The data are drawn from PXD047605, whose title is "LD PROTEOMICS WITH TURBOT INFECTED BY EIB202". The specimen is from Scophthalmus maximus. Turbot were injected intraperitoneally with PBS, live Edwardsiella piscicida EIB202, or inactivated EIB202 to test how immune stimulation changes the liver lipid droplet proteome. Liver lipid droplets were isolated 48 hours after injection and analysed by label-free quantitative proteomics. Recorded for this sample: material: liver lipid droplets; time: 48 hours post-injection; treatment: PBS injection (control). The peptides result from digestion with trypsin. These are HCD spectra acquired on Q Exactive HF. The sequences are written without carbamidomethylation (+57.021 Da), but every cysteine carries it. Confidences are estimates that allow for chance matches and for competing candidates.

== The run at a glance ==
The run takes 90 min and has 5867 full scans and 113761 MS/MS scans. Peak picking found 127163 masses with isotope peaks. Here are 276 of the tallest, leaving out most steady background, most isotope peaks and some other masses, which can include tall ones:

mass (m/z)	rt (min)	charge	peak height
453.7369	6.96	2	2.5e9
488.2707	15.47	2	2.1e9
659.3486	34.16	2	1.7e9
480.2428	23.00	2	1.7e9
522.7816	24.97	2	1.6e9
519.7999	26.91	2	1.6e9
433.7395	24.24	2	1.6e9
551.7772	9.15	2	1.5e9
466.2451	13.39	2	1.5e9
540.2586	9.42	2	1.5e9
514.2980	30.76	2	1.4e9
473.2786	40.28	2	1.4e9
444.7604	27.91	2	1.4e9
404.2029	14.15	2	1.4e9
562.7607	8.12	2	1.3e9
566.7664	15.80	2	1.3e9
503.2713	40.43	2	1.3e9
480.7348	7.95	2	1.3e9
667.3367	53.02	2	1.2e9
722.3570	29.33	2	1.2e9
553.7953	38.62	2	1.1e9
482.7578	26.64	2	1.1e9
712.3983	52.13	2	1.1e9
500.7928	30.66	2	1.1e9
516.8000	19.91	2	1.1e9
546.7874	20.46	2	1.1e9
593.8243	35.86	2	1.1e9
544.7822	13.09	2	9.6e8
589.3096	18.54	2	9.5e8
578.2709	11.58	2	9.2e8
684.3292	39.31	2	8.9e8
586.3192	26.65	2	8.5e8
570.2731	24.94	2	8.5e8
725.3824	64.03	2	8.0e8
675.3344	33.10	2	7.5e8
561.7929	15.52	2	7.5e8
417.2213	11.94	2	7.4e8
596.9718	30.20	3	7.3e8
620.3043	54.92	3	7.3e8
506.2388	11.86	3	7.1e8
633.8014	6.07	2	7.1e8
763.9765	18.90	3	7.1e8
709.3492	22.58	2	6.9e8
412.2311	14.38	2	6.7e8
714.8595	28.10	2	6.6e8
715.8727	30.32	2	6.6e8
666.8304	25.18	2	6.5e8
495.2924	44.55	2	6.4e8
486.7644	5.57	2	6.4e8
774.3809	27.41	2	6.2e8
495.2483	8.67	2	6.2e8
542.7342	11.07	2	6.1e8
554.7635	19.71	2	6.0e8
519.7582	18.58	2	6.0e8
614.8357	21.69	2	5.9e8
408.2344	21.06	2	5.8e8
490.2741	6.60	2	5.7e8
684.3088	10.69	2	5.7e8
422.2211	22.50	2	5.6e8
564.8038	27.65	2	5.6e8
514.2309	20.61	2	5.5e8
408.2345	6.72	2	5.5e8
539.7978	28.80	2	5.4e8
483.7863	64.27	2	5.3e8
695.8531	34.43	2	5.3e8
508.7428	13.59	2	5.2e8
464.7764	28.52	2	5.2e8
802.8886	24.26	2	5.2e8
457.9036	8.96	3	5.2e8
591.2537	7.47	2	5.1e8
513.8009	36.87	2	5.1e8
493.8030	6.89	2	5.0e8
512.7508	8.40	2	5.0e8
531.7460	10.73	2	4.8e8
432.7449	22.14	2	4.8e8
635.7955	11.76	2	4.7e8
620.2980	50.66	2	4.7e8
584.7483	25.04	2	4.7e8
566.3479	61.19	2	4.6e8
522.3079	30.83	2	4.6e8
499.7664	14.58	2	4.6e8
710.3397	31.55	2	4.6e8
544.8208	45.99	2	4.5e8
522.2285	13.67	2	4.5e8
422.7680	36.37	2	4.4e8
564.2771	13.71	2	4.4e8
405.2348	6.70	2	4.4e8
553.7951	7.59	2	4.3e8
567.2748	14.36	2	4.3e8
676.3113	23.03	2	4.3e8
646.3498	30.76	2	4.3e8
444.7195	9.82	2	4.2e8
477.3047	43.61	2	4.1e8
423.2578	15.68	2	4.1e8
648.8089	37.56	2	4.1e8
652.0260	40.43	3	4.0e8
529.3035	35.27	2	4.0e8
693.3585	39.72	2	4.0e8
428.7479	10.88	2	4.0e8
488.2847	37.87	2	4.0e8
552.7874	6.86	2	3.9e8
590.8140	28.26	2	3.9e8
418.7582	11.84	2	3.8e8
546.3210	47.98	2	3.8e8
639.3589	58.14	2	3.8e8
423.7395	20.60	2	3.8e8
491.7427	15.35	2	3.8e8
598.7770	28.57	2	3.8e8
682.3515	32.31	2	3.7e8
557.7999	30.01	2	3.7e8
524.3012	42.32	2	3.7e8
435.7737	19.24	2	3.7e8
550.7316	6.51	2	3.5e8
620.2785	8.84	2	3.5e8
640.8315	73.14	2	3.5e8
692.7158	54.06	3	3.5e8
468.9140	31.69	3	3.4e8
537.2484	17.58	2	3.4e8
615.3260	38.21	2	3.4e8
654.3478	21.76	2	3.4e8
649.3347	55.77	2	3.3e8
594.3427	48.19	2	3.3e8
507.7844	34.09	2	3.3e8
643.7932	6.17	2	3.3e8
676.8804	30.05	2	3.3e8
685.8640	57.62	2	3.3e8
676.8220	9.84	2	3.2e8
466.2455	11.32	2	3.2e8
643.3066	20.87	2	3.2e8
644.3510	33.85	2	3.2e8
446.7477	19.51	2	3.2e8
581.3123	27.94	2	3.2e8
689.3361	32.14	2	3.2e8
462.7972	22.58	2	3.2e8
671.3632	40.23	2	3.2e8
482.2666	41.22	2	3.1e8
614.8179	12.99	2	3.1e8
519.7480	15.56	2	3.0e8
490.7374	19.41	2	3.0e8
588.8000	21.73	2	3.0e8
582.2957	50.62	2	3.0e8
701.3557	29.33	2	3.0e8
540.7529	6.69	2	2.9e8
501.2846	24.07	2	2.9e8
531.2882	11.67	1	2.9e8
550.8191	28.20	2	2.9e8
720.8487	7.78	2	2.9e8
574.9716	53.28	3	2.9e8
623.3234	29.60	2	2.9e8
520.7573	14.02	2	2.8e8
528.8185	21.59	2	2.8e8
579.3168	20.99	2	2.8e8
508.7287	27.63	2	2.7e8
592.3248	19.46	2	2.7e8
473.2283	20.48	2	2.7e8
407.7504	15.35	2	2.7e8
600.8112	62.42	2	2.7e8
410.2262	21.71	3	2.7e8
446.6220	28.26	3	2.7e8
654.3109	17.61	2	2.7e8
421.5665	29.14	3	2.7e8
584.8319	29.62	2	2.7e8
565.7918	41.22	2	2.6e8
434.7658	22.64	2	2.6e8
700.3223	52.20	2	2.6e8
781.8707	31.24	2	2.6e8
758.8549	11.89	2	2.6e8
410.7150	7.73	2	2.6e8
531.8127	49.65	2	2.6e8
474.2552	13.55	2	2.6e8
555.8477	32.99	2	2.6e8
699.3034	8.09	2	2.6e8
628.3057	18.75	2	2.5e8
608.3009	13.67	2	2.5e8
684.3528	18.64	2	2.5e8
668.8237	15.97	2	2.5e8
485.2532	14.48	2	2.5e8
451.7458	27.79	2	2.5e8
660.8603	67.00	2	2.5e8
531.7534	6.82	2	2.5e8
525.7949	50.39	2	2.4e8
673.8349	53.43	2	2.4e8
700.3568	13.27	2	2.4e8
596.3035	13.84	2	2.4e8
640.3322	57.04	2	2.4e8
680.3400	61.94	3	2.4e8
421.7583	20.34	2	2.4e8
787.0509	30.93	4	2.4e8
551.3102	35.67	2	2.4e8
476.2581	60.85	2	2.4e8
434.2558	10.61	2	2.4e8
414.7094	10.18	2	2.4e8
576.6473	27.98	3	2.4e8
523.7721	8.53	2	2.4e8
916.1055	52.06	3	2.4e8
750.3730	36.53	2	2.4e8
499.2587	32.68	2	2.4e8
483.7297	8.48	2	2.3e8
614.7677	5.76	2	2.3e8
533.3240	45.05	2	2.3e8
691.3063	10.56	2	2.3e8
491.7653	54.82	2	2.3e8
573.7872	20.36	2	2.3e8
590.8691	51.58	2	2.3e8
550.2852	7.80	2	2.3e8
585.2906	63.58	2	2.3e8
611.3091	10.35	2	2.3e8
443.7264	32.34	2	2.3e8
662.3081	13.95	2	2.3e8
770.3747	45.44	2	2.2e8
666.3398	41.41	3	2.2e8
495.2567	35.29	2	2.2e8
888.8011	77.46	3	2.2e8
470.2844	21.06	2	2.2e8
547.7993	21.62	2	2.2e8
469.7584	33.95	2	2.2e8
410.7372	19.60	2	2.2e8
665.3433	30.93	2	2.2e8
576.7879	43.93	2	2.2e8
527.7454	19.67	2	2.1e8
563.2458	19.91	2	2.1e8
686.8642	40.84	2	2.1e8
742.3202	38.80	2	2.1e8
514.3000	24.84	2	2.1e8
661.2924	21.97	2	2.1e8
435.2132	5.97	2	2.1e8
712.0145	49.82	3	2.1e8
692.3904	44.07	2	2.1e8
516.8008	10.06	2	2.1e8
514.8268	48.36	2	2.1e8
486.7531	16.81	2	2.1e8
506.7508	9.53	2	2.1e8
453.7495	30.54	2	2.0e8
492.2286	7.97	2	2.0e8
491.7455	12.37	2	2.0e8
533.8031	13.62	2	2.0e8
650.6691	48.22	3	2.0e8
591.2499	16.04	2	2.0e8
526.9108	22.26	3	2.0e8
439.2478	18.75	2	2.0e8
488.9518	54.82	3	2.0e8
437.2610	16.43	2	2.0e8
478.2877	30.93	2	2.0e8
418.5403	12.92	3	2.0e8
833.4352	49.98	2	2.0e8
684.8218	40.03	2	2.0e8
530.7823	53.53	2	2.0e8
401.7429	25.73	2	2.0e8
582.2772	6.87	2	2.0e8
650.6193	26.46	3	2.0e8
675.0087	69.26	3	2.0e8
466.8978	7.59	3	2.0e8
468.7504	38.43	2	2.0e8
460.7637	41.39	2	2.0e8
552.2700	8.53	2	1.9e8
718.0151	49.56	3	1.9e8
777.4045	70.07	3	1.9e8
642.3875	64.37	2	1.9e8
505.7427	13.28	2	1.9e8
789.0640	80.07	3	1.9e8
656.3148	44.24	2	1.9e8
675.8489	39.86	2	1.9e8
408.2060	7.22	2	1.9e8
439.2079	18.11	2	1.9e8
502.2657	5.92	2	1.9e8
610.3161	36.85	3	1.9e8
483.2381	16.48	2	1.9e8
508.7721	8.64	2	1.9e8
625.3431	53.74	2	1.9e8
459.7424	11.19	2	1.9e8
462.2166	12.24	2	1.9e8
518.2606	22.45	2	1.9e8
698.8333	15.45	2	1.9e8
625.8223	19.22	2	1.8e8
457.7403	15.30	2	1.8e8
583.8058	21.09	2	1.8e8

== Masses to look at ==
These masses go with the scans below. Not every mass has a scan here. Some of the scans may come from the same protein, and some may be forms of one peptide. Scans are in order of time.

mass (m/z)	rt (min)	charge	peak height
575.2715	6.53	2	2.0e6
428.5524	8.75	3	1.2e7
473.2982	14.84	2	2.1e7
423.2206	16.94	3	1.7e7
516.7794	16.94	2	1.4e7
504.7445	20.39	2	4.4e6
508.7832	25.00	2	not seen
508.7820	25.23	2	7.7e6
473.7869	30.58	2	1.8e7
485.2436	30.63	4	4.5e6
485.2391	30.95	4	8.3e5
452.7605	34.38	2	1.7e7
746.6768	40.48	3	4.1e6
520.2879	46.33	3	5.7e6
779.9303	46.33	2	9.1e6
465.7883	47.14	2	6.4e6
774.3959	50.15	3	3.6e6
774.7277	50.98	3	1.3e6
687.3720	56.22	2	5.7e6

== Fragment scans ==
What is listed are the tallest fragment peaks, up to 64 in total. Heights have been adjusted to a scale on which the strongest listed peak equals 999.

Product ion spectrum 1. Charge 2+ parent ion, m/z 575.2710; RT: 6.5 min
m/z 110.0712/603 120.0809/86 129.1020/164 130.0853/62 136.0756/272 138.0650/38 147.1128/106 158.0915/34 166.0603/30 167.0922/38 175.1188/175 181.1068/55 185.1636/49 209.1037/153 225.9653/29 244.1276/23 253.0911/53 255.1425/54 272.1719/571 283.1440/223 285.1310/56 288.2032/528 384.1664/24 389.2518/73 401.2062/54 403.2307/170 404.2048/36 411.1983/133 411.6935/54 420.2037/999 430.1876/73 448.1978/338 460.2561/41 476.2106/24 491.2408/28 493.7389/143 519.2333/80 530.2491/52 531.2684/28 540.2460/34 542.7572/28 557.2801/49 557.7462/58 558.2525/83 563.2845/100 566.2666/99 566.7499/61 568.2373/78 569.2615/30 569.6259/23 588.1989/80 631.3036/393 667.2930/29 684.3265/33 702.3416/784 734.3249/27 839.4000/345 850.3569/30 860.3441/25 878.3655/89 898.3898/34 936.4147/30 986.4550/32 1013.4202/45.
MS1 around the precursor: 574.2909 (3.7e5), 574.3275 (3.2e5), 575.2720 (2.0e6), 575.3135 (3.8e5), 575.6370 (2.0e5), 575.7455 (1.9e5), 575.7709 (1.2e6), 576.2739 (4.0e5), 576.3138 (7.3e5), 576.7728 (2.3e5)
Top hit: YFHATEEPR (very high)
Source protein: NADH dehydrogenase [ubiquinone] 1 alpha subcomplex subunit 6 (F2P81_014694, A0A6A4SMS9)
Ions assigned:
420.2037	y7++
702.3416	y6+
110.0712	H immonium
272.1719	y2+
631.3036	y5+
839.4000	y7+
448.1978	b3+
136.0756	Y immonium
283.1440	a2+
175.1188	y1+
209.1037	HA internal
493.7389	y8++
411.1983	y7-H2O++
566.2666	prec-H2O++
878.3655	b7+
120.0809	F immonium
519.2333	b4+
430.1876	b3-H2O+
181.1068	HA-CO internal
255.1425	y2-NH3+
411.6935	y7-NH3++
158.0915	y1-NH3+
684.3265	y6-H2O+
491.2408	a4+

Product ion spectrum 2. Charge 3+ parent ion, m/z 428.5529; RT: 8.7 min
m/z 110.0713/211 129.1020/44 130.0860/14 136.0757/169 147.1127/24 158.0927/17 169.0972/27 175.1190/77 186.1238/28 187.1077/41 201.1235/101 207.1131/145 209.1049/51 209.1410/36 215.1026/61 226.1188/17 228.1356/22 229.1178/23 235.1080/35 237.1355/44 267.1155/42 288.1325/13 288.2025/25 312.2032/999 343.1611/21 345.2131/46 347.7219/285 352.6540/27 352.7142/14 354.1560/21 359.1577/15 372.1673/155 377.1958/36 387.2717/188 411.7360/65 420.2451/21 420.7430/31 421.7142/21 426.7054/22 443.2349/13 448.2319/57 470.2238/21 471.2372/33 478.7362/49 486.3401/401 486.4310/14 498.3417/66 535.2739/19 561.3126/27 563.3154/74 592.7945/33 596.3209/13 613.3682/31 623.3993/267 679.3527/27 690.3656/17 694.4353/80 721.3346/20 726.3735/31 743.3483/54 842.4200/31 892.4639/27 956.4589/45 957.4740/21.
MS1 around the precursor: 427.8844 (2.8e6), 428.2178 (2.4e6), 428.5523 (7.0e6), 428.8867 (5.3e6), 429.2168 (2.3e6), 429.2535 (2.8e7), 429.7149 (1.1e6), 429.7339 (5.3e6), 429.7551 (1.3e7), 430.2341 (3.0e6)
Top hit: VDINVM(ox)NHPTK (high)
Source protein: Complement component C3 isoform 3 (LOC118312169, A0A2U9BPE7)
Ions assigned:
110.0713	H immonium
215.1026	b2+
743.3483	y6+
478.7362	y8++
345.2131	y3+
956.4589	y8+
129.1020	y1-H2O+
187.1077	a2+
592.7945	y10++
842.4200	y7+
892.4639	y8-CH4SO+
679.3527	y6-CH4SO+
147.1127	y1+
421.7142	y7++
470.2238	b8++
535.2739	y9++
130.0860	y1-NH3+
596.3209	y5+
Probably mixed in: YAHVVLR, 2+, precursor 429.25. Ions: y1+ 175.1190, b2+ 235.1080, y2+ 288.2025, b3+ 372.1673, y3+ 387.2717, b4+ 471.2372, y4+ 486.3401, y5+ 623.3993, y6+ 694.4353

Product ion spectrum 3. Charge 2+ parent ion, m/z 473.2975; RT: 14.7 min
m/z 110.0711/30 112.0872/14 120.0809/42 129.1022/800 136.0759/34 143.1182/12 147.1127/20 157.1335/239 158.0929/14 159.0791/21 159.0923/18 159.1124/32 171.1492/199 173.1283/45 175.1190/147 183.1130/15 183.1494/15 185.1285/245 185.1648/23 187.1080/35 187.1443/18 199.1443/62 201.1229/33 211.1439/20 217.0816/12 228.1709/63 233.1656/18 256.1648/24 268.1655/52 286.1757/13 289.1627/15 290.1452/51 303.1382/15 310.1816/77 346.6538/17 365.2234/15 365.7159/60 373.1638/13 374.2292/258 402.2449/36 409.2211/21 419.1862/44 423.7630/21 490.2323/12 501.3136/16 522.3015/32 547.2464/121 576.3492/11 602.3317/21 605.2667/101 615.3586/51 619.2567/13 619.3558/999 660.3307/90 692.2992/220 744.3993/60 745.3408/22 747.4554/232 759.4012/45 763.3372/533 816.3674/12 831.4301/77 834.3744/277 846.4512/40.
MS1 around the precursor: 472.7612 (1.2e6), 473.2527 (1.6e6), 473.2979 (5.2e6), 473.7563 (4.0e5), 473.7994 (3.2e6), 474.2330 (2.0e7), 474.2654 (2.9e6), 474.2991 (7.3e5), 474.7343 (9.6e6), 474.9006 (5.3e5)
Top hit: VVKPIFSR (very high)
Source protein: NADH dehydrogenase [ubiquinone] 1 alpha subcomplex subunit 6 (F2P81_014694, A0A6A4SMS9)
Ions assigned:
619.3558	y5+
374.2292	y6++
747.4554	y6+
171.1492	a2+
175.1190	y1+
310.1816	y5++
199.1443	b2+
365.7159	y6-NH3++
120.0809	F immonium
522.3015	y4+
409.2211	y3+
602.3317	y5-NH3+
423.7630	y7++
365.2234	y6-H2O++
112.0872	R-NH3 immonium
158.0929	y1-NH3+
Probably mixed in: LAASWEDR, 2+, precursor 474.23. Ions: b2+ 185.1285, b3+ 256.1648, y2+ 290.1452, y3+ 419.1862, y4+ 605.2667, y5+ 692.2992, y6+ 763.3372, y7+ 834.3744

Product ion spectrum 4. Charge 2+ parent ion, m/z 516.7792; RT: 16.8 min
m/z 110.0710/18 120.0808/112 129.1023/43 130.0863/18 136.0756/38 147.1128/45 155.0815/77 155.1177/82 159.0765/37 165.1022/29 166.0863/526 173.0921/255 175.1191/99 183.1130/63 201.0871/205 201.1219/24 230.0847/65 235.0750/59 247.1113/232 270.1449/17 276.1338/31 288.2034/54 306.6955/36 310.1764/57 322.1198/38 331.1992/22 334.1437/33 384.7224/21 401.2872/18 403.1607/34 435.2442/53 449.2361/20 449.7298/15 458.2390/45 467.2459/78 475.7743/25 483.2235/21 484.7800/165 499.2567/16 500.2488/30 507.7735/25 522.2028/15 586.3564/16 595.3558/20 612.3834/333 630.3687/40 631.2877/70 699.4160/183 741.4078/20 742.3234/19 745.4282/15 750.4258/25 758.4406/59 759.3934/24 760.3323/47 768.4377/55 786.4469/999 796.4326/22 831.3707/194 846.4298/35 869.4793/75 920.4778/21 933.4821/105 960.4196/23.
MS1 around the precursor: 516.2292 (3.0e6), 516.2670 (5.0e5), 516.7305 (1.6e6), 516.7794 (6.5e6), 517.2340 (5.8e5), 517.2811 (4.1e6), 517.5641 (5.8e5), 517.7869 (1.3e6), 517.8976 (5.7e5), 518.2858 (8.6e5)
Top hit: VM(ox)SSPNLLR (very high)
Source protein: Complement component C3 isoform 3 (LOC118312169, A0A2U9BPE7)
Ions assigned:
786.4469	y7+
612.3834	y5+
247.1113	b2+
699.4160	y6+
484.7800	prec-CH4SO++
933.4821	y8+
175.1191	y1+
467.2459	y8++
869.4793	y8-CH4SO+
183.1130	b2-CH4SO+
235.0750	M(ox)S internal
768.4377	y7-H2O+
288.2034	y2+
435.2442	y8-CH4SO++
458.2390	y8-H2O++
306.6955	y5++
403.1607	b4-H2O+
334.1437	b3+
507.7735	prec-H2O++
384.7224	y7-H2O++
595.3558	y5-NH3+
401.2872	y3+
270.1449	b3-CH4SO+

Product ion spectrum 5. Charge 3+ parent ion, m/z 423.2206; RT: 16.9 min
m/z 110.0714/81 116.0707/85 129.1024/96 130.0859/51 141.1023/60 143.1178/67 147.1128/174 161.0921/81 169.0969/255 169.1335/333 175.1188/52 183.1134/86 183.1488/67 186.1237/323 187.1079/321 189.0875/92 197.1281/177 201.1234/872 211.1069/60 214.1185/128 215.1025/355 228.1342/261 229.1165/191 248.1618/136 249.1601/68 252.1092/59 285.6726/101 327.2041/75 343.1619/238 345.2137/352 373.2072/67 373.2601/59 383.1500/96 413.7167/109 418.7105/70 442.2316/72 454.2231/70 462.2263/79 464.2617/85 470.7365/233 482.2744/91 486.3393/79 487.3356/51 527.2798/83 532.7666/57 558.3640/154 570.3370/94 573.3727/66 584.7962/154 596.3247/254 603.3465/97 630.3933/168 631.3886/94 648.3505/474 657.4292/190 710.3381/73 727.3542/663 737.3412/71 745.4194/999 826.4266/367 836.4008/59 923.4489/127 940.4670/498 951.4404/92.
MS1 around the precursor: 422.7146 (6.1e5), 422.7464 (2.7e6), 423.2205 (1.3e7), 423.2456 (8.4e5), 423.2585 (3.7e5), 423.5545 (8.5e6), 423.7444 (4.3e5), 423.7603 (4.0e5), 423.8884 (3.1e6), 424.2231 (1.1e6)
Compared with scan 2, this peptide measures about 16.00 Da lighter. Recurring here: that scan's b2+, y1+, y3+ and y5+. Moved by the same mass, divided by the ion's charge: scan 2's b8++ to 462.2263, y6+ to 727.3542, y7+ to 826.4266, y7++ to 413.7167, y8+ to 940.4670.
Top hit: VDINVMNHPTK (very high)
Source protein: Complement component C3 isoform 3 (LOC118312169, A0A2U9BPE7)
Ions assigned:
727.3542	y6+
940.4670	y8+
826.4266	y7+
215.1025	b2+
345.2137	y3+
186.1237	NV-CO internal
187.1079	a2+
228.1342	IN internal
596.3247	y5+
343.1619	DIN internal
470.7365	y8++
147.1128	y1+
584.7962	y10++
248.1618	y2+
214.1185	NV internal
923.4489	b8+
413.7167	y7++
383.1500	MNH internal
129.1024	y1-H2O+
482.2744	y4+
464.2617	y4-H2O+
116.0707	y2-NH3++
527.2798	y9++
110.0714	H immonium
462.2263	b8++
327.2041	y3-H2O+
710.3381	y6-NH3+
442.2316	b4+
252.1092	NH internal
130.0859	y1-NH3+

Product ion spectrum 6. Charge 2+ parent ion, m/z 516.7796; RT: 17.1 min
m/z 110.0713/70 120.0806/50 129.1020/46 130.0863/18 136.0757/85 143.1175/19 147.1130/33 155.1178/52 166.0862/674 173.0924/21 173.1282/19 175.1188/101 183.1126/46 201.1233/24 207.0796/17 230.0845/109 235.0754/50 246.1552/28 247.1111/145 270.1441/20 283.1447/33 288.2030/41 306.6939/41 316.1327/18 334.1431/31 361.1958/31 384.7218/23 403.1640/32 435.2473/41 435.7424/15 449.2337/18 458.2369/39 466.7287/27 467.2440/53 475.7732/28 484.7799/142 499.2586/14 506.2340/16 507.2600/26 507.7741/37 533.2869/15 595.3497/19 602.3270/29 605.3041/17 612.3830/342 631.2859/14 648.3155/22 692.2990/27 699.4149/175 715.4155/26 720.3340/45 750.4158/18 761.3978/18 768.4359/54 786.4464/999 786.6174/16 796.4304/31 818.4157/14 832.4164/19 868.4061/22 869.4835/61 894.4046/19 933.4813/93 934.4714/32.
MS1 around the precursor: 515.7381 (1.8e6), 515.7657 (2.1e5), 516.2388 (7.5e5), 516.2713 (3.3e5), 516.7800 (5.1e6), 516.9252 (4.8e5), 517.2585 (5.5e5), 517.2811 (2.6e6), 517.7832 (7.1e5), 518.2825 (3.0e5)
The same precursor as scan 4 and at about the same time. Shared peaks include scan 4's y1+, y2+, y5+, y5++, y6+, y7+, y8+ and y8++.
Top hit: VM(ox)SSPNLLR (very high)
Source protein: Complement component C3 isoform 3 (LOC118312169, A0A2U9BPE7)
Ions assigned:
786.4464	y7+
612.3830	y5+
699.4149	y6+
247.1111	b2+
484.7799	prec-CH4SO++
175.1188	y1+
933.4813	y8+
869.4835	y8-CH4SO+
768.4359	y7-H2O+
467.2440	y8++
235.0754	M(ox)S internal
183.1126	b2-CH4SO+
306.6939	y5++
435.2473	y8-CH4SO++
288.2030	y2+
458.2369	y8-H2O++
507.7741	prec-H2O++
403.1640	b4-H2O+
334.1431	b3+
384.7218	y7-H2O++
270.1441	b3-CH4SO+
316.1327	b3-H2O+
207.0796	M(ox)S-CO internal

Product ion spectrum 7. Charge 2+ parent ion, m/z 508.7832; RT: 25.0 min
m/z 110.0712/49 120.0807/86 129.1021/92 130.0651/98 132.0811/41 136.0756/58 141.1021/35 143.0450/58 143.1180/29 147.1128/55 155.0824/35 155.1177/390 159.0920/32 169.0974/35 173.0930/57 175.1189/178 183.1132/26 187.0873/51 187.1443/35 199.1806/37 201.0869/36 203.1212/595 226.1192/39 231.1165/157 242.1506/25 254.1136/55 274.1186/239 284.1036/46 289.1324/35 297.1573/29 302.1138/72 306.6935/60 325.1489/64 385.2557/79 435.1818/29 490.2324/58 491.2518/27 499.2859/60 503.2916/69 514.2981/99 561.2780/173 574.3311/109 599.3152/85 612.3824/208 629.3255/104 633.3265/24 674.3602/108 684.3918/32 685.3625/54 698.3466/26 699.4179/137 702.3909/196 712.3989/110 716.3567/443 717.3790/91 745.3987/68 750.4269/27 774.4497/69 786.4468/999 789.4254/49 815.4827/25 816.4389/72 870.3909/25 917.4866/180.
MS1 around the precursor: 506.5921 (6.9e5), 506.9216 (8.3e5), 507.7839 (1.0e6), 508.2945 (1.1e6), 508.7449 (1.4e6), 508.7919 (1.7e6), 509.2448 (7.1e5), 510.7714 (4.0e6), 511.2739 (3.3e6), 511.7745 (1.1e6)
Against scan 4, this peptide measures about 15.99 Da lighter. The peaks in common include that scan's y1+, y5+, y5++, y6+ and y7+. Shifted by that mass: that scan's b2+ to 231.1165, y8+ to 917.4866.
Top hit: VMSSPNLLR (very high)
Source protein: Complement component C3 isoform 3 (LOC118312169, A0A2U9BPE7)
Ions assigned:
786.4468	y7+
203.1212	a2+
612.3824	y5+
917.4866	y8+
175.1189	y1+
231.1165	b2+
699.4179	y6+
306.6935	y5++
Probably mixed in: EAAALAWER, 2+, precursor 508.76. Ions: b2+ 201.0869, y4+ 561.2780, y5+ 674.3602, y6+ 745.3987, y7+ 816.4389

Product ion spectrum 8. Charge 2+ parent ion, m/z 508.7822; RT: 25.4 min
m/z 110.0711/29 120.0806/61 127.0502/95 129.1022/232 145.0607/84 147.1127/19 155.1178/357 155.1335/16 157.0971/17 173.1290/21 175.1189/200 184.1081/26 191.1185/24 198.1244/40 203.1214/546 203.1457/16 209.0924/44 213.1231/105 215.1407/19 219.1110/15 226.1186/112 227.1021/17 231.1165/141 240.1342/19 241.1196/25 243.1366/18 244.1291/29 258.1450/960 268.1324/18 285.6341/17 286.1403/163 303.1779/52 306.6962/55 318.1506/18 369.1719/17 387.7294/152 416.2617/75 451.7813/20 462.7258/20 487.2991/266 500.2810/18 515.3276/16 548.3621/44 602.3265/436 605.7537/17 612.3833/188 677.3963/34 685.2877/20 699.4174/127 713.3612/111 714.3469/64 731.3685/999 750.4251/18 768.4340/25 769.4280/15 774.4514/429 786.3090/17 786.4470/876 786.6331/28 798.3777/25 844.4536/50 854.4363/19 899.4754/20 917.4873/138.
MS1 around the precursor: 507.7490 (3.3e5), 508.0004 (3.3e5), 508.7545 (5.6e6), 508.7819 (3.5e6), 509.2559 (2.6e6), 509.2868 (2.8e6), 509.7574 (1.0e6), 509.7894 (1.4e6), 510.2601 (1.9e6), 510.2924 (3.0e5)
Same precursor as scan 7 and at about the same time. The peaks in common include that scan's b2+, y1+, y5+, y5++, y6+, y7+ and y8+.
Top hit: VMSSPNLLR (very high)
Source protein: Complement component C3 isoform 3 (LOC118312169, A0A2U9BPE7)
Ions assigned:
786.4470	y7+
203.1214	a2+
175.1189	y1+
612.3833	y5+
231.1165	b2+
917.4873	y8+
699.4174	y6+
306.6962	y5++
768.4340	y7-H2O+
899.4754	y8-H2O+
318.1506	b3+
515.3276	y4+
769.4280	y7-NH3+

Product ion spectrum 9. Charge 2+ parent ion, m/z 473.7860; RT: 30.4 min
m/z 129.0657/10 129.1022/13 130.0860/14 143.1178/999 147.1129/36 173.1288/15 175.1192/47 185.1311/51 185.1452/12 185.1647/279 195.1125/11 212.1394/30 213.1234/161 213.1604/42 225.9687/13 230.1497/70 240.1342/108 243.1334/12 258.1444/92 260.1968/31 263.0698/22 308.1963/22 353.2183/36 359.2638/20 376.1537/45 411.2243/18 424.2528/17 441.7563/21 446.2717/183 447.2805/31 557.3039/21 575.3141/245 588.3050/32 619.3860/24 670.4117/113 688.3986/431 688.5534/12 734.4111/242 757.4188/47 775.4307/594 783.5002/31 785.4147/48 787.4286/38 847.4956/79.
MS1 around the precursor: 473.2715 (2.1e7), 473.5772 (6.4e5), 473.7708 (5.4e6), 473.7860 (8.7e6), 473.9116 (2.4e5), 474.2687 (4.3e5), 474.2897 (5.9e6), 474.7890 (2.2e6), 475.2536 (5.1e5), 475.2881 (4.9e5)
Top hit: VIDM(ox)IVIK (very high)
Source protein: NADH dehydrogenase [ubiquinone] 1 alpha subcomplex subunit 6 (F2P81_014694, A0A6A4SMS9)
Ions assigned:
185.1647	a2+
734.4111	y6+
670.4117	y6-CH4SO+
847.4956	y7+
213.1604	b2+
147.1129	y1+
588.3050	b5+
783.5002	y7-CH4SO+
260.1968	y2+
619.3860	y5+
359.2638	y3+
411.2243	b4-CH4SO+
424.2528	y7++
130.0860	y1-NH3+
129.1022	y1-H2O+

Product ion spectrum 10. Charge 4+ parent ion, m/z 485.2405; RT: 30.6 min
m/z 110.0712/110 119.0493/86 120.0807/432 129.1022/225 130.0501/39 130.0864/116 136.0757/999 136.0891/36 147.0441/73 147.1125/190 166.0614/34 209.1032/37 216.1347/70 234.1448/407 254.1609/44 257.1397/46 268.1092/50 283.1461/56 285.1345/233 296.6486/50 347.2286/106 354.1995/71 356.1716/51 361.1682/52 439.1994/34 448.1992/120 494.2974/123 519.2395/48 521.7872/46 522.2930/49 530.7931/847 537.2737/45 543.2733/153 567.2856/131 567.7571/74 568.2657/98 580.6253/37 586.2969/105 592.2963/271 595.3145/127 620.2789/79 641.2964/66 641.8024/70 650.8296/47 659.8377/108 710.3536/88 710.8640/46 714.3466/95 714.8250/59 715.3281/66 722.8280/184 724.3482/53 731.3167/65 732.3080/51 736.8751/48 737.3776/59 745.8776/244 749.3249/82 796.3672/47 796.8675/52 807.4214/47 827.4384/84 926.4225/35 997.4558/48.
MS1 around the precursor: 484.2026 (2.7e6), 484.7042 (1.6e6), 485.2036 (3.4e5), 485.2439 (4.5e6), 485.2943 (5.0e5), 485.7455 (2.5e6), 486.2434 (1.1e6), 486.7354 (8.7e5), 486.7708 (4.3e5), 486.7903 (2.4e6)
Top hit: YFHATEEPRPTDFLSK (very high)
Source protein: NADH dehydrogenase [ubiquinone] 1 alpha subcomplex subunit 6 (F2P81_014694, A0A6A4SMS9)
Ions assigned:
136.0757	Y immonium
530.7931	y9++
120.0807	F immonium
234.1448	y2+
592.2963	y15+++
745.8776	y13++
285.1345	FH internal
129.1022	y1-H2O+
147.1125	y1+
722.8280	b12++
543.2733	y14+++
567.2856	PRPTD internal
595.3145	y10++
494.2974	y4+
448.1992	b3+
130.0864	y1-NH3+
110.0712	H immonium
659.8377	y11++
347.2286	y3+
710.3536	y12++
749.3249	b6+
620.2789	b5+
354.1995	y9+++
216.1347	y2-H2O+
731.3167	b6-H2O+
737.3776	y13-H2O++ isotope
283.1461	a2+
796.8675	b13++ isotope
356.1716	FHA internal
296.6486	y5-NH3++
522.2930	y9-H2O++ isotope
736.8751	y13-H2O++
519.2395	b4+
650.8296	y11-H2O++
807.4214	y7+
796.3672	b13++
257.1397	FH-CO internal
521.7872	y9-H2O++
254.1609	PR internal
209.1032	HA internal

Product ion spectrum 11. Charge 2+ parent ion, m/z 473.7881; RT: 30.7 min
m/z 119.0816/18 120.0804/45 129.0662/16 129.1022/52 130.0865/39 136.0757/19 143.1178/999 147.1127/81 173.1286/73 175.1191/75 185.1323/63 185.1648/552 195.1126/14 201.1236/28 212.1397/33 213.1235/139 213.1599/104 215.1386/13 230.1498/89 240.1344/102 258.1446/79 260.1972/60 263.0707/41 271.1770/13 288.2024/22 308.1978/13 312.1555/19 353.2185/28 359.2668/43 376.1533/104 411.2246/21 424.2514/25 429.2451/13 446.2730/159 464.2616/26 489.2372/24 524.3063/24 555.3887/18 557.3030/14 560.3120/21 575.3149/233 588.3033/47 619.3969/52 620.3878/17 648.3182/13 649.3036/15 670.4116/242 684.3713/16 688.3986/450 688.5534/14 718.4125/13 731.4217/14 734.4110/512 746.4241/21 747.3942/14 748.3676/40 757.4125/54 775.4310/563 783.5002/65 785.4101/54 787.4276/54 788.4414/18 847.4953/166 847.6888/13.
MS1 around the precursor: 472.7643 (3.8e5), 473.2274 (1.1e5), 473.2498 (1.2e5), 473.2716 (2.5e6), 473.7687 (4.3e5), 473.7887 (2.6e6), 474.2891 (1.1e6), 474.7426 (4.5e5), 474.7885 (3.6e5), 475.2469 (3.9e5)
The same precursor as scan 9 and at about the same time. The peaks in common include scan 9's b2+, b5+, y1+, y2+, y3+, y6+, y7+ and y7++.
Top hit: VIDM(ox)IVIK (very high)
Source protein: NADH dehydrogenase [ubiquinone] 1 alpha subcomplex subunit 6 (F2P81_014694, A0A6A4SMS9)
Ions assigned:
185.1648	a2+
734.4110	y6+
670.4116	y6-CH4SO+
847.4953	y7+
213.1599	b2+
376.1533	IDM(ox) internal
147.1127	y1+
783.5002	y7-CH4SO+
260.1972	y2+
129.1022	y1-H2O+
588.3033	b5+
359.2668	y3+
130.0865	y1-NH3+
424.2514	y7++
489.2372	IDM(ox)I internal
524.3063	b5-CH4SO+
560.3120	a5+
411.2246	b4-CH4SO+
555.3887	y5-CH4SO+

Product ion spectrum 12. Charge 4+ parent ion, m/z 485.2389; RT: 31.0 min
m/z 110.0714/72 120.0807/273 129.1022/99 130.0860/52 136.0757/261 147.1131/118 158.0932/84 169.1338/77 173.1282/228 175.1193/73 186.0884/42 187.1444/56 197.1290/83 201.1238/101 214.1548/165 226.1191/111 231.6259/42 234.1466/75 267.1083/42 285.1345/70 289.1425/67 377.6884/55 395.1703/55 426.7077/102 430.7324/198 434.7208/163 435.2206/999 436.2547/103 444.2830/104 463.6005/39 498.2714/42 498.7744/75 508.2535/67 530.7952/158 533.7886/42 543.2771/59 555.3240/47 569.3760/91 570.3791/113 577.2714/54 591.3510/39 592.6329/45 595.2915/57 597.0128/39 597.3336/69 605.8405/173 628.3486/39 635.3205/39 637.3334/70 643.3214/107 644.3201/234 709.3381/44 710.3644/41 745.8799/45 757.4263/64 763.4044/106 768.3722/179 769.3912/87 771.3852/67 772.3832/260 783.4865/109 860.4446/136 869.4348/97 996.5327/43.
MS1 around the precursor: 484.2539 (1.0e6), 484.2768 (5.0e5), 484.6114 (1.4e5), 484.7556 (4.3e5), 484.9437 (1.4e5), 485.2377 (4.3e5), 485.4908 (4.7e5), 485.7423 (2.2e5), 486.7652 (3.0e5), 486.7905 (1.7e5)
Same precursor as scan 10 and at about the same time. Recurring here: scan 10's y1+, y2+, y9++, y13++ and y14+++.
Top hit: YFHATEEPRPTDFLSK (high)
Source protein: NADH dehydrogenase [ubiquinone] 1 alpha subcomplex subunit 6 (F2P81_014694, A0A6A4SMS9)
Ions assigned:
120.0807	F immonium
136.0757	Y immonium
530.7952	y9++
147.1131	y1+
129.1022	y1-H2O+
234.1466	y2+
110.0714	H immonium
543.2771	y14+++
130.0860	y1-NH3+
745.8799	y13++
Probably mixed in: EHQISPGDFPSLK, 3+, precursor 485.58. Ions: b2+ 267.1083, b3+ 395.1703, y4+ 444.2830, b4+ 508.2535, y5+ 591.3510, y7+ 763.4044

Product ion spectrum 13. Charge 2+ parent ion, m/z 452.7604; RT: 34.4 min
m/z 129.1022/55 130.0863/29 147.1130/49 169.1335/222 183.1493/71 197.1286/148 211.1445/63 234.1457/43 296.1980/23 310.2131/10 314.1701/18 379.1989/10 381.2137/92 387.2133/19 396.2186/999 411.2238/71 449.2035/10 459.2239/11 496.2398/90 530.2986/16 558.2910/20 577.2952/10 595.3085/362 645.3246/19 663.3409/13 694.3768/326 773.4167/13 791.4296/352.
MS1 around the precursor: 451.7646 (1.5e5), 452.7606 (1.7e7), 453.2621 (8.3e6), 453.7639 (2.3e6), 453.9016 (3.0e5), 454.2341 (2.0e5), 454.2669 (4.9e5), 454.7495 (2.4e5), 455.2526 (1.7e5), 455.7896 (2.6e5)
Top hit: IPVVDFSK (very high)
Source protein: Complement component C3 isoform 3 (LOC118312169, A0A2U9BPE7)
Ions assigned:
396.2186	y7++
595.3085	y5+
791.4296	y7+
694.3768	y6+
169.1335	PV-CO internal
197.1286	PV internal
381.2137	y3+
496.2398	y4+
183.1493	a2+
411.2238	PVVD internal
211.1445	b2+
129.1022	y1-H2O+
147.1130	y1+
234.1457	y2+
130.0863	y1-NH3+
296.1980	PVV internal
558.2910	PVVDF internal
387.2133	y7-H2O++
645.3246	PVVDFS internal
314.1701	VVD internal
773.4167	y7-H2O+
577.2952	y5-H2O+
310.2131	b3+
449.2035	VDFS internal

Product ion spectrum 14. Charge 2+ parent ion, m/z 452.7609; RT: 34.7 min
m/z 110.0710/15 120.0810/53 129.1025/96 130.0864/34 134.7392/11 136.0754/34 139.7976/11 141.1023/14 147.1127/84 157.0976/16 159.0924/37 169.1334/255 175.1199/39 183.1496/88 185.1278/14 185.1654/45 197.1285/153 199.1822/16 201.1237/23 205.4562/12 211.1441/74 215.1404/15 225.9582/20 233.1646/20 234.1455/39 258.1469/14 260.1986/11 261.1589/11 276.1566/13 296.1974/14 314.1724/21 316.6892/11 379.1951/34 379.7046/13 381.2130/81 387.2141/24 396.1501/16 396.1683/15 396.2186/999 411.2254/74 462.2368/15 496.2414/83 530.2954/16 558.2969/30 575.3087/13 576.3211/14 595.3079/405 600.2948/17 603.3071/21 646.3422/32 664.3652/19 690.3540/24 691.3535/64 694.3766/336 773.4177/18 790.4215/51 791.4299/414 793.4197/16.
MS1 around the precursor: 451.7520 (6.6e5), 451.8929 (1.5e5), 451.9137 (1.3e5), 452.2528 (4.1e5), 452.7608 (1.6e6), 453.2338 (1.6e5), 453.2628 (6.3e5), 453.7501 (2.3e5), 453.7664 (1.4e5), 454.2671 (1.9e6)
Same precursor as scan 13 and at about the same time. Shared peaks include that scan's y1+, y2+, y3+, y4+, y5+, y6+, y7+ and y7++.
Top hit: IPVVDFSK (very high)
Source protein: Complement component C3 isoform 3 (LOC118312169, A0A2U9BPE7)
Ions assigned:
396.2186	y7++
791.4299	y7+
595.3079	y5+
694.3766	y6+
169.1334	PV-CO internal
197.1285	PV internal
129.1025	y1-H2O+
183.1496	a2+
147.1127	y1+
496.2414	y4+
381.2130	y3+
211.1441	b2+
411.2254	PVVD internal
120.0810	F immonium
234.1455	y2+
130.0864	y1-NH3+
387.2141	y7-H2O++
314.1724	VVD internal
773.4177	y7-H2O+
296.1974	PVV internal

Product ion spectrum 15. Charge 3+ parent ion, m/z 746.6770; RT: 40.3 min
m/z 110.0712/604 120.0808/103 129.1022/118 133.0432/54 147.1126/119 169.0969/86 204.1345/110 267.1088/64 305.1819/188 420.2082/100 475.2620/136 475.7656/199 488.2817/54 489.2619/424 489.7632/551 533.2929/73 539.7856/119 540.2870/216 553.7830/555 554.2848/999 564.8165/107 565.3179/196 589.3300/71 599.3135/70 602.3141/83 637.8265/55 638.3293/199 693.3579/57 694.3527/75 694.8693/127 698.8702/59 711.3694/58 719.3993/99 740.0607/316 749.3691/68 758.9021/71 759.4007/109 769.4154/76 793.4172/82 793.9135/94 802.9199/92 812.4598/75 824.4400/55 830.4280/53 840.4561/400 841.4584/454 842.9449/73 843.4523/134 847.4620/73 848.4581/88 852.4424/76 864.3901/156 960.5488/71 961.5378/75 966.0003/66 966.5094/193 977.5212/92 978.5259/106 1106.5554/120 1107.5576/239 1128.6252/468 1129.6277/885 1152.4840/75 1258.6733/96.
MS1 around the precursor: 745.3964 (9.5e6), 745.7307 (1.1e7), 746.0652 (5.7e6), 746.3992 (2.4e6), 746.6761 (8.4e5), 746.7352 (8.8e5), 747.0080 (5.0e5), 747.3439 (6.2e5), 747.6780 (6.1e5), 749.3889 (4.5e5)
Top hit: VGTPENIFVECQDCTGGNIK (high)
Source protein: Complement component C3 isoform 3 (LOC118312169, A0A2U9BPE7)
Ions assigned:
864.3901	y8+
147.1126	y1+
129.1022	a2+
120.0808	F immonium
694.3527	b7-NH3+
1152.4840	y10+
589.3300	y6+
749.3691	y7+
711.3694	b7+
693.3579	b7-H2O+
133.0432	C(cam) immonium
488.2817	y5+
Probably mixed in: RLEAELGAHEPAIQSVLDTGK, 3+, precursor 745.40. Ions: y2+ 204.1345, y3+ 305.1819, y4+ 420.2082, y5+ 533.2929, b5+ 599.3135, y7+ 719.3993, b8+ 840.4561, b9+ 977.5212, b10+ 1106.5554, y11+ 1128.6252

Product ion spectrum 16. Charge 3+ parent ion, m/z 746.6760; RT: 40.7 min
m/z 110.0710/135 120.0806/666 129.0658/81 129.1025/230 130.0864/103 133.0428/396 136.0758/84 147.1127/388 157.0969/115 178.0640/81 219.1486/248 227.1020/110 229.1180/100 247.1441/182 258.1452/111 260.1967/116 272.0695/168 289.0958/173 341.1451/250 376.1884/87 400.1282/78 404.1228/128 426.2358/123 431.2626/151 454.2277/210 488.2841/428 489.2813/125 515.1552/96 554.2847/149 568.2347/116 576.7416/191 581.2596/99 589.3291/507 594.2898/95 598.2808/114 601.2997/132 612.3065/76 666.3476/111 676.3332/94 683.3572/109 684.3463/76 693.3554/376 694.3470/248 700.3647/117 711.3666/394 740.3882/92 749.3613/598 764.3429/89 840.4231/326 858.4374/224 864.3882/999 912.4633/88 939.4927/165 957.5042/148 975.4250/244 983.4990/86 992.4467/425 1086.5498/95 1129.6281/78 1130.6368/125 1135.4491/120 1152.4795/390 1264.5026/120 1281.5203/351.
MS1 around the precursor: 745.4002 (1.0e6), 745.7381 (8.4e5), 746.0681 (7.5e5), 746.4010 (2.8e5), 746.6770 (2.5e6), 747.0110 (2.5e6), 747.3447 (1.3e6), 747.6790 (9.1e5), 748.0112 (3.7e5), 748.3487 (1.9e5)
Same precursor as scan 15 and at about the same time. The peaks in common include that scan's b7+, y1+, y5+, y6+, y7+, y8+ and y10+.
Top hit: VGTPENIFVECQDCTGGNIK (very high)
Source protein: Complement component C3 isoform 3 (LOC118312169, A0A2U9BPE7)
Ions assigned:
864.3882	y8+
120.0806	F immonium
749.3613	y7+
589.3291	y6+
488.2841	y5+
992.4467	y9+
133.0428	C(cam) immonium
711.3666	b7+
1152.4795	y10+
147.1127	y1+
693.3554	b7-H2O+
1281.5203	y11+
840.4231	b8-H2O+
341.1451	PEN internal
219.1486	FV-CO internal
694.3470	b7-NH3+
975.4250	y9-NH3+
129.1025	a2+
858.4374	b8+
454.2277	PENI internal
576.7416	y10++
247.1441	FV internal
289.0958	CQ internal
939.4927	b9-H2O+
431.2626	y4+
957.5042	b9+
601.2997	PENIF internal
404.1228	CQD internal
1135.4491	y10-NH3+
1264.5026	y11-NH3+
700.3647	PENIFV internal
260.1967	y2+
568.2347	y10-NH3++
157.0969	b2+
598.2808	b6+
258.1452	b3+
227.1020	PE internal
130.0864	y1-NH3+
229.1180	VE internal
581.2596	b6-NH3+
1086.5498	b10+
376.1884	FVE internal

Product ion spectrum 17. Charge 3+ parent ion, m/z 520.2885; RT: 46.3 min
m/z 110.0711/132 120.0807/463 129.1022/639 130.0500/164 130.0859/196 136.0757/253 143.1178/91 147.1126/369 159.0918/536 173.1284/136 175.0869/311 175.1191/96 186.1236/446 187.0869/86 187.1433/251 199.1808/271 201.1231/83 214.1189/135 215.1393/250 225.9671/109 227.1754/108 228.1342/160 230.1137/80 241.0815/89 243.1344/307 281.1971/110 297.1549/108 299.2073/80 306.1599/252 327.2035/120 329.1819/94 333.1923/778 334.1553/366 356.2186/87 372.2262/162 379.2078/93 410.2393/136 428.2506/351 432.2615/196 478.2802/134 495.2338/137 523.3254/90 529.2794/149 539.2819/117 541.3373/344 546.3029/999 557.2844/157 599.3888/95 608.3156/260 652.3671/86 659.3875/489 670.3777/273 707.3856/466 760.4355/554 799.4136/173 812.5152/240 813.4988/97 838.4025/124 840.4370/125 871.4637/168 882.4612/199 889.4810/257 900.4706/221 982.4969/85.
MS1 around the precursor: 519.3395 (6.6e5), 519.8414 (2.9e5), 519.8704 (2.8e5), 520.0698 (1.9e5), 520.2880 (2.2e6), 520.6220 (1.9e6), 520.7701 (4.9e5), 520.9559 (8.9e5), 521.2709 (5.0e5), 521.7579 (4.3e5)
Top hit: GKLELEETINVWK (very high)
Source protein: NADH dehydrogenase [ubiquinone] 1 alpha subcomplex subunit 6 (F2P81_014694, A0A6A4SMS9)
Ions assigned:
546.3029	y4+
333.1923	y2+
129.1022	y1-H2O+
760.4355	y6+
159.0918	W immonium
659.3875	y5+
186.1236	b2+
147.1126	y1+
428.2506	b4+
541.3373	b5+
243.1344	LE internal
670.3777	b6+
889.4810	y7+
187.1433	TI-CO internal
215.1393	TI internal
900.4706	b8+
882.4612	b8-H2O+
432.2615	y3+
130.0859	y1-NH3+
799.4136	b7+
871.4637	y7-H2O+
228.1342	IN internal
529.2794	y4-NH3+
410.2393	b4-H2O+
214.1189	NV internal
327.2035	INV internal
281.1971	b3-H2O+
329.1819	TIN internal
523.3254	b5-H2O+
356.2186	LEL internal
652.3671	b6-H2O+
299.2073	b3+

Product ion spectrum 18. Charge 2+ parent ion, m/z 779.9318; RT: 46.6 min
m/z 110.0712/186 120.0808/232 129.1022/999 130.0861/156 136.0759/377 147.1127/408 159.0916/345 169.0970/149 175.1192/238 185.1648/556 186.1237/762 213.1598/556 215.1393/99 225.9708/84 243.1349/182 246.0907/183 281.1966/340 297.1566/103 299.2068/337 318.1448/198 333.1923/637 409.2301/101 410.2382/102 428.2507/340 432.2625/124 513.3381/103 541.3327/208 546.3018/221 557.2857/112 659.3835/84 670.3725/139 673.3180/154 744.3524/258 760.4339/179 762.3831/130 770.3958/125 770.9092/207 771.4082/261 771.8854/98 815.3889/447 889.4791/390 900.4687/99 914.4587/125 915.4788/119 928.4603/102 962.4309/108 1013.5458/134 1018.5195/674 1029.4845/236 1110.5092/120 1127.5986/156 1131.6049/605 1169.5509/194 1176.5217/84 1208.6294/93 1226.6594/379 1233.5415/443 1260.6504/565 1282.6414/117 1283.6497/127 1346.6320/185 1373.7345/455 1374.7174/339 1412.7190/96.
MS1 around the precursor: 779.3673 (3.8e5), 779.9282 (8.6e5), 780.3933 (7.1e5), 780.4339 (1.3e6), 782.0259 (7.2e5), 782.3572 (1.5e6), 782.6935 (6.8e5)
Same neutral mass as scan 17, at another charge and at about the same time. Recurring here: that scan's b8+, y1+, y2+, y3+, y4+, y5+, y6+ and y7+.
Top hit: GKLELEETINVWK (very high)
Source protein: NADH dehydrogenase [ubiquinone] 1 alpha subcomplex subunit 6 (F2P81_014694, A0A6A4SMS9)
Ions assigned:
129.1022	y1-H2O+
186.1237	b2+
1018.5195	y8+
333.1923	y2+
1131.6049	y9+
1260.6504	y10+
1373.7345	y11+
147.1127	y1+
889.4791	y7+
1226.6594	b11+
159.0916	W immonium
281.1966	b3-H2O+
428.2507	b4+
299.2068	b3+
771.4082	prec-NH3++
546.3018	y4+
541.3327	b5+
770.9092	prec-H2O++
243.1349	LE internal
760.4339	y6+
130.0861	y1-NH3+
1127.5986	b10+
169.0970	b2-NH3+
670.3725	b6+
1013.5458	b9+
432.2625	y3+
513.3381	a5+
410.2382	b4-H2O+
215.1393	TI internal
900.4687	b8+
659.3835	y5+
Probably mixed in: IVIGM(ox)DVAASEFYK, 2+, precursor 779.89. Ions: b2+ 213.1598, y5+ 673.3180, y6+ 744.3524, y7+ 815.3889, y8+ 914.4587, y9+ 1029.4845, y10+ 1176.5217, y11+ 1233.5415, y12+ 1346.6320

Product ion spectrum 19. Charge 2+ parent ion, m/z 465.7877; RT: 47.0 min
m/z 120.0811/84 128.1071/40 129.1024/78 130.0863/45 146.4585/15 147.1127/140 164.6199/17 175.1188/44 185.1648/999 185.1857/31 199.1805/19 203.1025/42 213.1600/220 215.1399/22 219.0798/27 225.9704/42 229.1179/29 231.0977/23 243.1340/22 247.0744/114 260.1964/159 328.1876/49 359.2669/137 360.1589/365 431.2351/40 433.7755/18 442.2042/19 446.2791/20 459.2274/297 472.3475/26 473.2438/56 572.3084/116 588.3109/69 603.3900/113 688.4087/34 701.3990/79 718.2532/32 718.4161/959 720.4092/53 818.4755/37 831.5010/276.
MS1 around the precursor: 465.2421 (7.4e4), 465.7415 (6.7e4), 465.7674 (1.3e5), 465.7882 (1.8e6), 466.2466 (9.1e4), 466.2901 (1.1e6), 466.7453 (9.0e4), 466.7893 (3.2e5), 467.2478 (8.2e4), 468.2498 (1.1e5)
Compared with scan 9, this peptide measures about 16.00 Da lighter. Shared peaks include that scan's b2+, y1+, y2+ and y3+. Shifted by that mass: scan 9's b5+ to 572.3084, y5+ to 603.3900, y6+ to 718.4161, y7+ to 831.5010.
Top hit: VIDMIVIK (very high)
Source protein: NADH dehydrogenase [ubiquinone] 1 alpha subcomplex subunit 6 (F2P81_014694, A0A6A4SMS9)
Ions assigned:
185.1648	a2+
718.4161	y6+
360.1589	IDM internal
459.2274	b4+
831.5010	y7+
213.1600	b2+
260.1964	y2+
147.1127	y1+
359.2669	y3+
572.3084	b5+
247.0744	DM internal
603.3900	y5+
129.1024	y1-H2O+
473.2438	IDMI internal
328.1876	b3+
130.0863	y1-NH3+
431.2351	a4+
229.1179	ID internal
219.0798	DM-CO internal
472.3475	y4+

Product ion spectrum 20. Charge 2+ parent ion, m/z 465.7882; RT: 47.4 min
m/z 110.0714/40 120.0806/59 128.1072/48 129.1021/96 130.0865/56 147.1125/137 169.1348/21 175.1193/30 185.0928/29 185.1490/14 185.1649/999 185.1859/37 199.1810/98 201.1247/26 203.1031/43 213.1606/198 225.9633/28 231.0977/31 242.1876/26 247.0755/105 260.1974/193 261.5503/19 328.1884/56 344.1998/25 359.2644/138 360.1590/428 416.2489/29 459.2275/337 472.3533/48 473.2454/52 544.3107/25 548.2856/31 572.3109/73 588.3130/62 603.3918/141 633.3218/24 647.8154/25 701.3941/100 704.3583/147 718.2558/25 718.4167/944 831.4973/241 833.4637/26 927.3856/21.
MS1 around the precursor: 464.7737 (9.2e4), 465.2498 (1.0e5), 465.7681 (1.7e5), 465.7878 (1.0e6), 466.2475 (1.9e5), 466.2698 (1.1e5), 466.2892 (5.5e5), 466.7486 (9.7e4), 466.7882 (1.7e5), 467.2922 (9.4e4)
The same precursor as scan 19 and at about the same time. Recurring here: that scan's b5+, y1+, y2+, y3+, y4+, y5+, y6+ and y7+.
Top hit: VIDMIVIK (very high)
Source protein: NADH dehydrogenase [ubiquinone] 1 alpha subcomplex subunit 6 (F2P81_014694, A0A6A4SMS9)
Ions assigned:
185.1649	a2+
718.4167	y6+
360.1590	IDM internal
459.2275	b4+
831.4973	y7+
213.1606	b2+
260.1974	y2+
603.3918	y5+
359.2644	y3+
147.1125	y1+
247.0755	DM internal
701.3941	y6-NH3+
129.1021	y1-H2O+
572.3109	b5+
328.1884	b3+
130.0865	y1-NH3+
473.2454	IDMI internal
472.3533	y4+
416.2489	y7++
242.1876	y2-H2O+
344.1998	MIV internal

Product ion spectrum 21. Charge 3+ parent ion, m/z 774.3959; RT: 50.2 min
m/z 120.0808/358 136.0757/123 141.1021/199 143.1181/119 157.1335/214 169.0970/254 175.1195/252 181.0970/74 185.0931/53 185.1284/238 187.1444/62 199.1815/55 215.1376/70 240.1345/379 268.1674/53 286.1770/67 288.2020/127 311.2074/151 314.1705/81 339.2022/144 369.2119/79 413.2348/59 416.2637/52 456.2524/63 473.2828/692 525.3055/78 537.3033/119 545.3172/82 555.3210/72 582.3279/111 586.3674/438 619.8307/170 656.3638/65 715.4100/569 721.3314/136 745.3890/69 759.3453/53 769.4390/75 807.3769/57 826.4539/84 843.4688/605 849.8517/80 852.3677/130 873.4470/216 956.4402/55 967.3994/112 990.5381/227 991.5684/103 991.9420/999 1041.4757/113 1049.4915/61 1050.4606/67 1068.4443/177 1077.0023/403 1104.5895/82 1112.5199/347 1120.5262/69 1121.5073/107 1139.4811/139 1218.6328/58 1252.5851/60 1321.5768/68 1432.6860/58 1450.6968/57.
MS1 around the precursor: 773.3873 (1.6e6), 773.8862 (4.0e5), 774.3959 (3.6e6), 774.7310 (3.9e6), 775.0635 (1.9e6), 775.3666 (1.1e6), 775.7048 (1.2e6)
Top hit: LATTSVTLNSDNNFQEIGQIR (very high)
Source protein: Complement component C3 isoform 3 (LOC118312169, A0A2U9BPE7)
Ions assigned:
473.2828	y4+
843.4688	y7+
715.4100	y6+
586.3674	y5+
120.0808	F immonium
175.1195	y1+
185.1284	b2+
990.5381	y8+
157.1335	a2+
288.2020	y2+
1104.5895	y9+
369.2119	b4-H2O+
769.4390	b8-H2O+
555.3210	b6-H2O+
215.1376	TL internal
286.1770	b3+
656.3638	b7-H2O+
187.1444	TL-CO internal
413.2348	y7-H2O++
1218.6328	y10+
759.3453	y13-NH3++
268.1674	b3-H2O+
416.2637	y3+

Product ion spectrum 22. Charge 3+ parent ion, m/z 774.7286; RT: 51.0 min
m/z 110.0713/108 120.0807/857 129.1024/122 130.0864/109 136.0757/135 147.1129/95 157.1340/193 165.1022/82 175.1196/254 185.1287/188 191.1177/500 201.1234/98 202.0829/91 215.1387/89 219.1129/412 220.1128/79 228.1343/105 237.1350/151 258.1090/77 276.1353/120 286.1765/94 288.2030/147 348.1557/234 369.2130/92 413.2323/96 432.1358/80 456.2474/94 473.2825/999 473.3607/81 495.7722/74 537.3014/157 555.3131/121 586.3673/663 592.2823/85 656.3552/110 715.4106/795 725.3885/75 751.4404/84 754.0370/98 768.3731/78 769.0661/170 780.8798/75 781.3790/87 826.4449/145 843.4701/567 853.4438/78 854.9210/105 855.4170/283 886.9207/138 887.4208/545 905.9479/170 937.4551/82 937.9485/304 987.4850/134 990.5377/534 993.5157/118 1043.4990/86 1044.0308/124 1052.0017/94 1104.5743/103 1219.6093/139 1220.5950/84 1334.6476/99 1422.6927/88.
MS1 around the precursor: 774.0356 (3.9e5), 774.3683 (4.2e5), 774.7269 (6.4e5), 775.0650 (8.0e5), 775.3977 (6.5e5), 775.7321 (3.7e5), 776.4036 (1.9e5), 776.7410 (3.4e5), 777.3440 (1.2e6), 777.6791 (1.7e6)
Against scan 21, this peptide measures about 1.00 Da heavier. Recurring here: that scan's y1+, y2+, y4+, y5+, y6+, y7+, y8+ and y9+. Shifted by that mass: that scan's y10+ to 1219.6093.
Top hit: LATTSVTLNSDN(deam)NFQEIGQIR (moderate); alternatively LATTSVTLNSDNN(deam)FQEIGQIR (very low); alternatively LATTSVTLNSDNNFQEIGQIR selected as M+1 (very low)
Source protein: Complement component C3 isoform 3 (LOC118312169, A0A2U9BPE7)
Ions assigned for the leading candidate:
473.2825	y4+
120.0807	F immonium
715.4106	y6+
586.3673	y5+
843.4701	y7+
990.5377	y8+
175.1196	y1+
157.1340	a2+
185.1287	b2+
288.2030	y2+
826.4449	y7-NH3+
1219.6093	y10+
555.3131	b6-H2O+
276.1353	FQ internal
228.1343	LN internal
1104.5743	y9+
201.1234	VT internal
413.2323	y7-H2O++
456.2474	b5-H2O+
286.1765	b3+
369.2130	b4-H2O+
202.0829	NS internal
215.1387	TL internal
432.1358	NSDN(deam) internal
258.1090	QE internal
495.7722	y8++

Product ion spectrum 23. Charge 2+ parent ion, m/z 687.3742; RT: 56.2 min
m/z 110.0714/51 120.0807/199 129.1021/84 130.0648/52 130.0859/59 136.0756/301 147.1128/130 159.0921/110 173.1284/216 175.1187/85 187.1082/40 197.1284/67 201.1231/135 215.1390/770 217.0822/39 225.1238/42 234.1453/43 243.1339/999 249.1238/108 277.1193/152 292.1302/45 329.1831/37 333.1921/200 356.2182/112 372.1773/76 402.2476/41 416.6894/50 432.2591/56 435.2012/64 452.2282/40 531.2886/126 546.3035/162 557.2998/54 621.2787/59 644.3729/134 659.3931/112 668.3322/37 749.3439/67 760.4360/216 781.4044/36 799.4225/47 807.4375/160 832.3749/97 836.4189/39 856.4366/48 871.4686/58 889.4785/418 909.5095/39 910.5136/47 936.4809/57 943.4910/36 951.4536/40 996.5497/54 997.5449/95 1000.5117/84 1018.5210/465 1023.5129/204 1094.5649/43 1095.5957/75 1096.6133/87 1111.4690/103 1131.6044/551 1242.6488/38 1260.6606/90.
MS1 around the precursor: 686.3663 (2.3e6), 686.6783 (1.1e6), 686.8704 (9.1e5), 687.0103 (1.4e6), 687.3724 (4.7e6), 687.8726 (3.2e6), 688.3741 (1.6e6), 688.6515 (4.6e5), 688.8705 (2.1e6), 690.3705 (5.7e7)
Against scan 17, the neutral mass is about 185.11 Da lighter. The peaks in common include that scan's y1+, y2+, y3+, y4+, y5+, y6+ and y7+. Moved by the same mass: that scan's b4+ to 243.1339 (b2+ here), b5+ to 356.2182 (b3+ here).
Top hit: LELEETINVWK (high)
Source protein: NADH dehydrogenase [ubiquinone] 1 alpha subcomplex subunit 6 (F2P81_014694, A0A6A4SMS9)
Ions assigned:
243.1339	b2+
215.1390	a2+
1131.6044	y9+
1018.5210	y8+
889.4785	y7+
760.4360	y6+
333.1921	y2+
546.3035	y4+
147.1128	y1+
356.2182	b3+
659.3931	y5+
159.0921	W immonium
129.1021	y1-H2O+
1000.5117	y8-H2O+
372.1773	ELE internal
130.0859	y1-NH3+
871.4686	y7-H2O+
432.2591	y3+
557.2998	y9-H2O++
225.1238	b2-H2O+
329.1831	TIN internal
Probably mixed in: SIYQGTVNTASEYLENIR, 3+, precursor 686.68. Ions: y1+ 175.1187, b2+ 201.1231, y3+ 402.2476, y4+ 531.2886, y5+ 644.3729, y6+ 807.4375, y7+ 936.4809, y8+ 1023.5129

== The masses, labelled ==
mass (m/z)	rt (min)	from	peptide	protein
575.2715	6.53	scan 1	YFHATEEPR	NADH dehydrogenase [ubiquinone] 1 alpha subcomplex subunit 6 (A0A6A4SMS9)
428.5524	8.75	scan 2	VDINVM(ox)NHPTK	Complement component C3 isoform 3 (A0A2U9BPE7)
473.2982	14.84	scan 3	VVKPIFSR	NADH dehydrogenase [ubiquinone] 1 alpha subcomplex subunit 6 (A0A6A4SMS9)
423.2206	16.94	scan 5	VDINVMNHPTK	Complement component C3 isoform 3 (A0A2U9BPE7)
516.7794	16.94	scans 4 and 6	VM(ox)SSPNLLR	Complement component C3 isoform 3 (A0A2U9BPE7)
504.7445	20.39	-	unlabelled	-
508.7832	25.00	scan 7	VMSSPNLLR	Complement component C3 isoform 3 (A0A2U9BPE7)
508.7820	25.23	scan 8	VMSSPNLLR	Complement component C3 isoform 3 (A0A2U9BPE7)
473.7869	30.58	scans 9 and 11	VIDM(ox)IVIK	NADH dehydrogenase [ubiquinone] 1 alpha subcomplex subunit 6 (A0A6A4SMS9)
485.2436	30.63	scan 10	YFHATEEPRPTDFLSK	NADH dehydrogenase [ubiquinone] 1 alpha subcomplex subunit 6 (A0A6A4SMS9)
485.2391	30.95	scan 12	YFHATEEPRPTDFLSK	NADH dehydrogenase [ubiquinone] 1 alpha subcomplex subunit 6 (A0A6A4SMS9)
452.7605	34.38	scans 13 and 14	IPVVDFSK	Complement component C3 isoform 3 (A0A2U9BPE7)
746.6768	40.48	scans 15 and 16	VGTPENIFVECQDCTGGNIK	Complement component C3 isoform 3 (A0A2U9BPE7)
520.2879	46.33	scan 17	GKLELEETINVWK	NADH dehydrogenase [ubiquinone] 1 alpha subcomplex subunit 6 (A0A6A4SMS9)
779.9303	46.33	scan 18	GKLELEETINVWK	NADH dehydrogenase [ubiquinone] 1 alpha subcomplex subunit 6 (A0A6A4SMS9)
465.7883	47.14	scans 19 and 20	VIDMIVIK	NADH dehydrogenase [ubiquinone] 1 alpha subcomplex subunit 6 (A0A6A4SMS9)
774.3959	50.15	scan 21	LATTSVTLNSDNNFQEIGQIR	Complement component C3 isoform 3 (A0A2U9BPE7)
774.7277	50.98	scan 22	LATTSVTLNSDN(deam)NFQEIGQIR (modification uncertain)	Complement component C3 isoform 3 (A0A2U9BPE7)
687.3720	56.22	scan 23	LELEETINVWK	NADH dehydrogenase [ubiquinone] 1 alpha subcomplex subunit 6 (A0A6A4SMS9)

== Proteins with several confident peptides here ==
- Scans 1, 3, 9, 10, 11, 12, 17, 18, 19, 20 and 23: 6 peptides of NADH dehydrogenase [ubiquinone] 1 alpha subcomplex subunit 6 (F2P81_014694, A0A6A4SMS9). These scans cover residues 16-23, 78-98 and 106-121 of its 128 residues.
- Scans 2, 4, 5, 6, 7, 8, 13, 14, 15, 16, 21 and 22: 5 peptides of Complement component C3 isoform 3 (LOC118312169, A0A2U9BPE7). These scans cover residues 28-67 and 71-99 of its 1658 residues.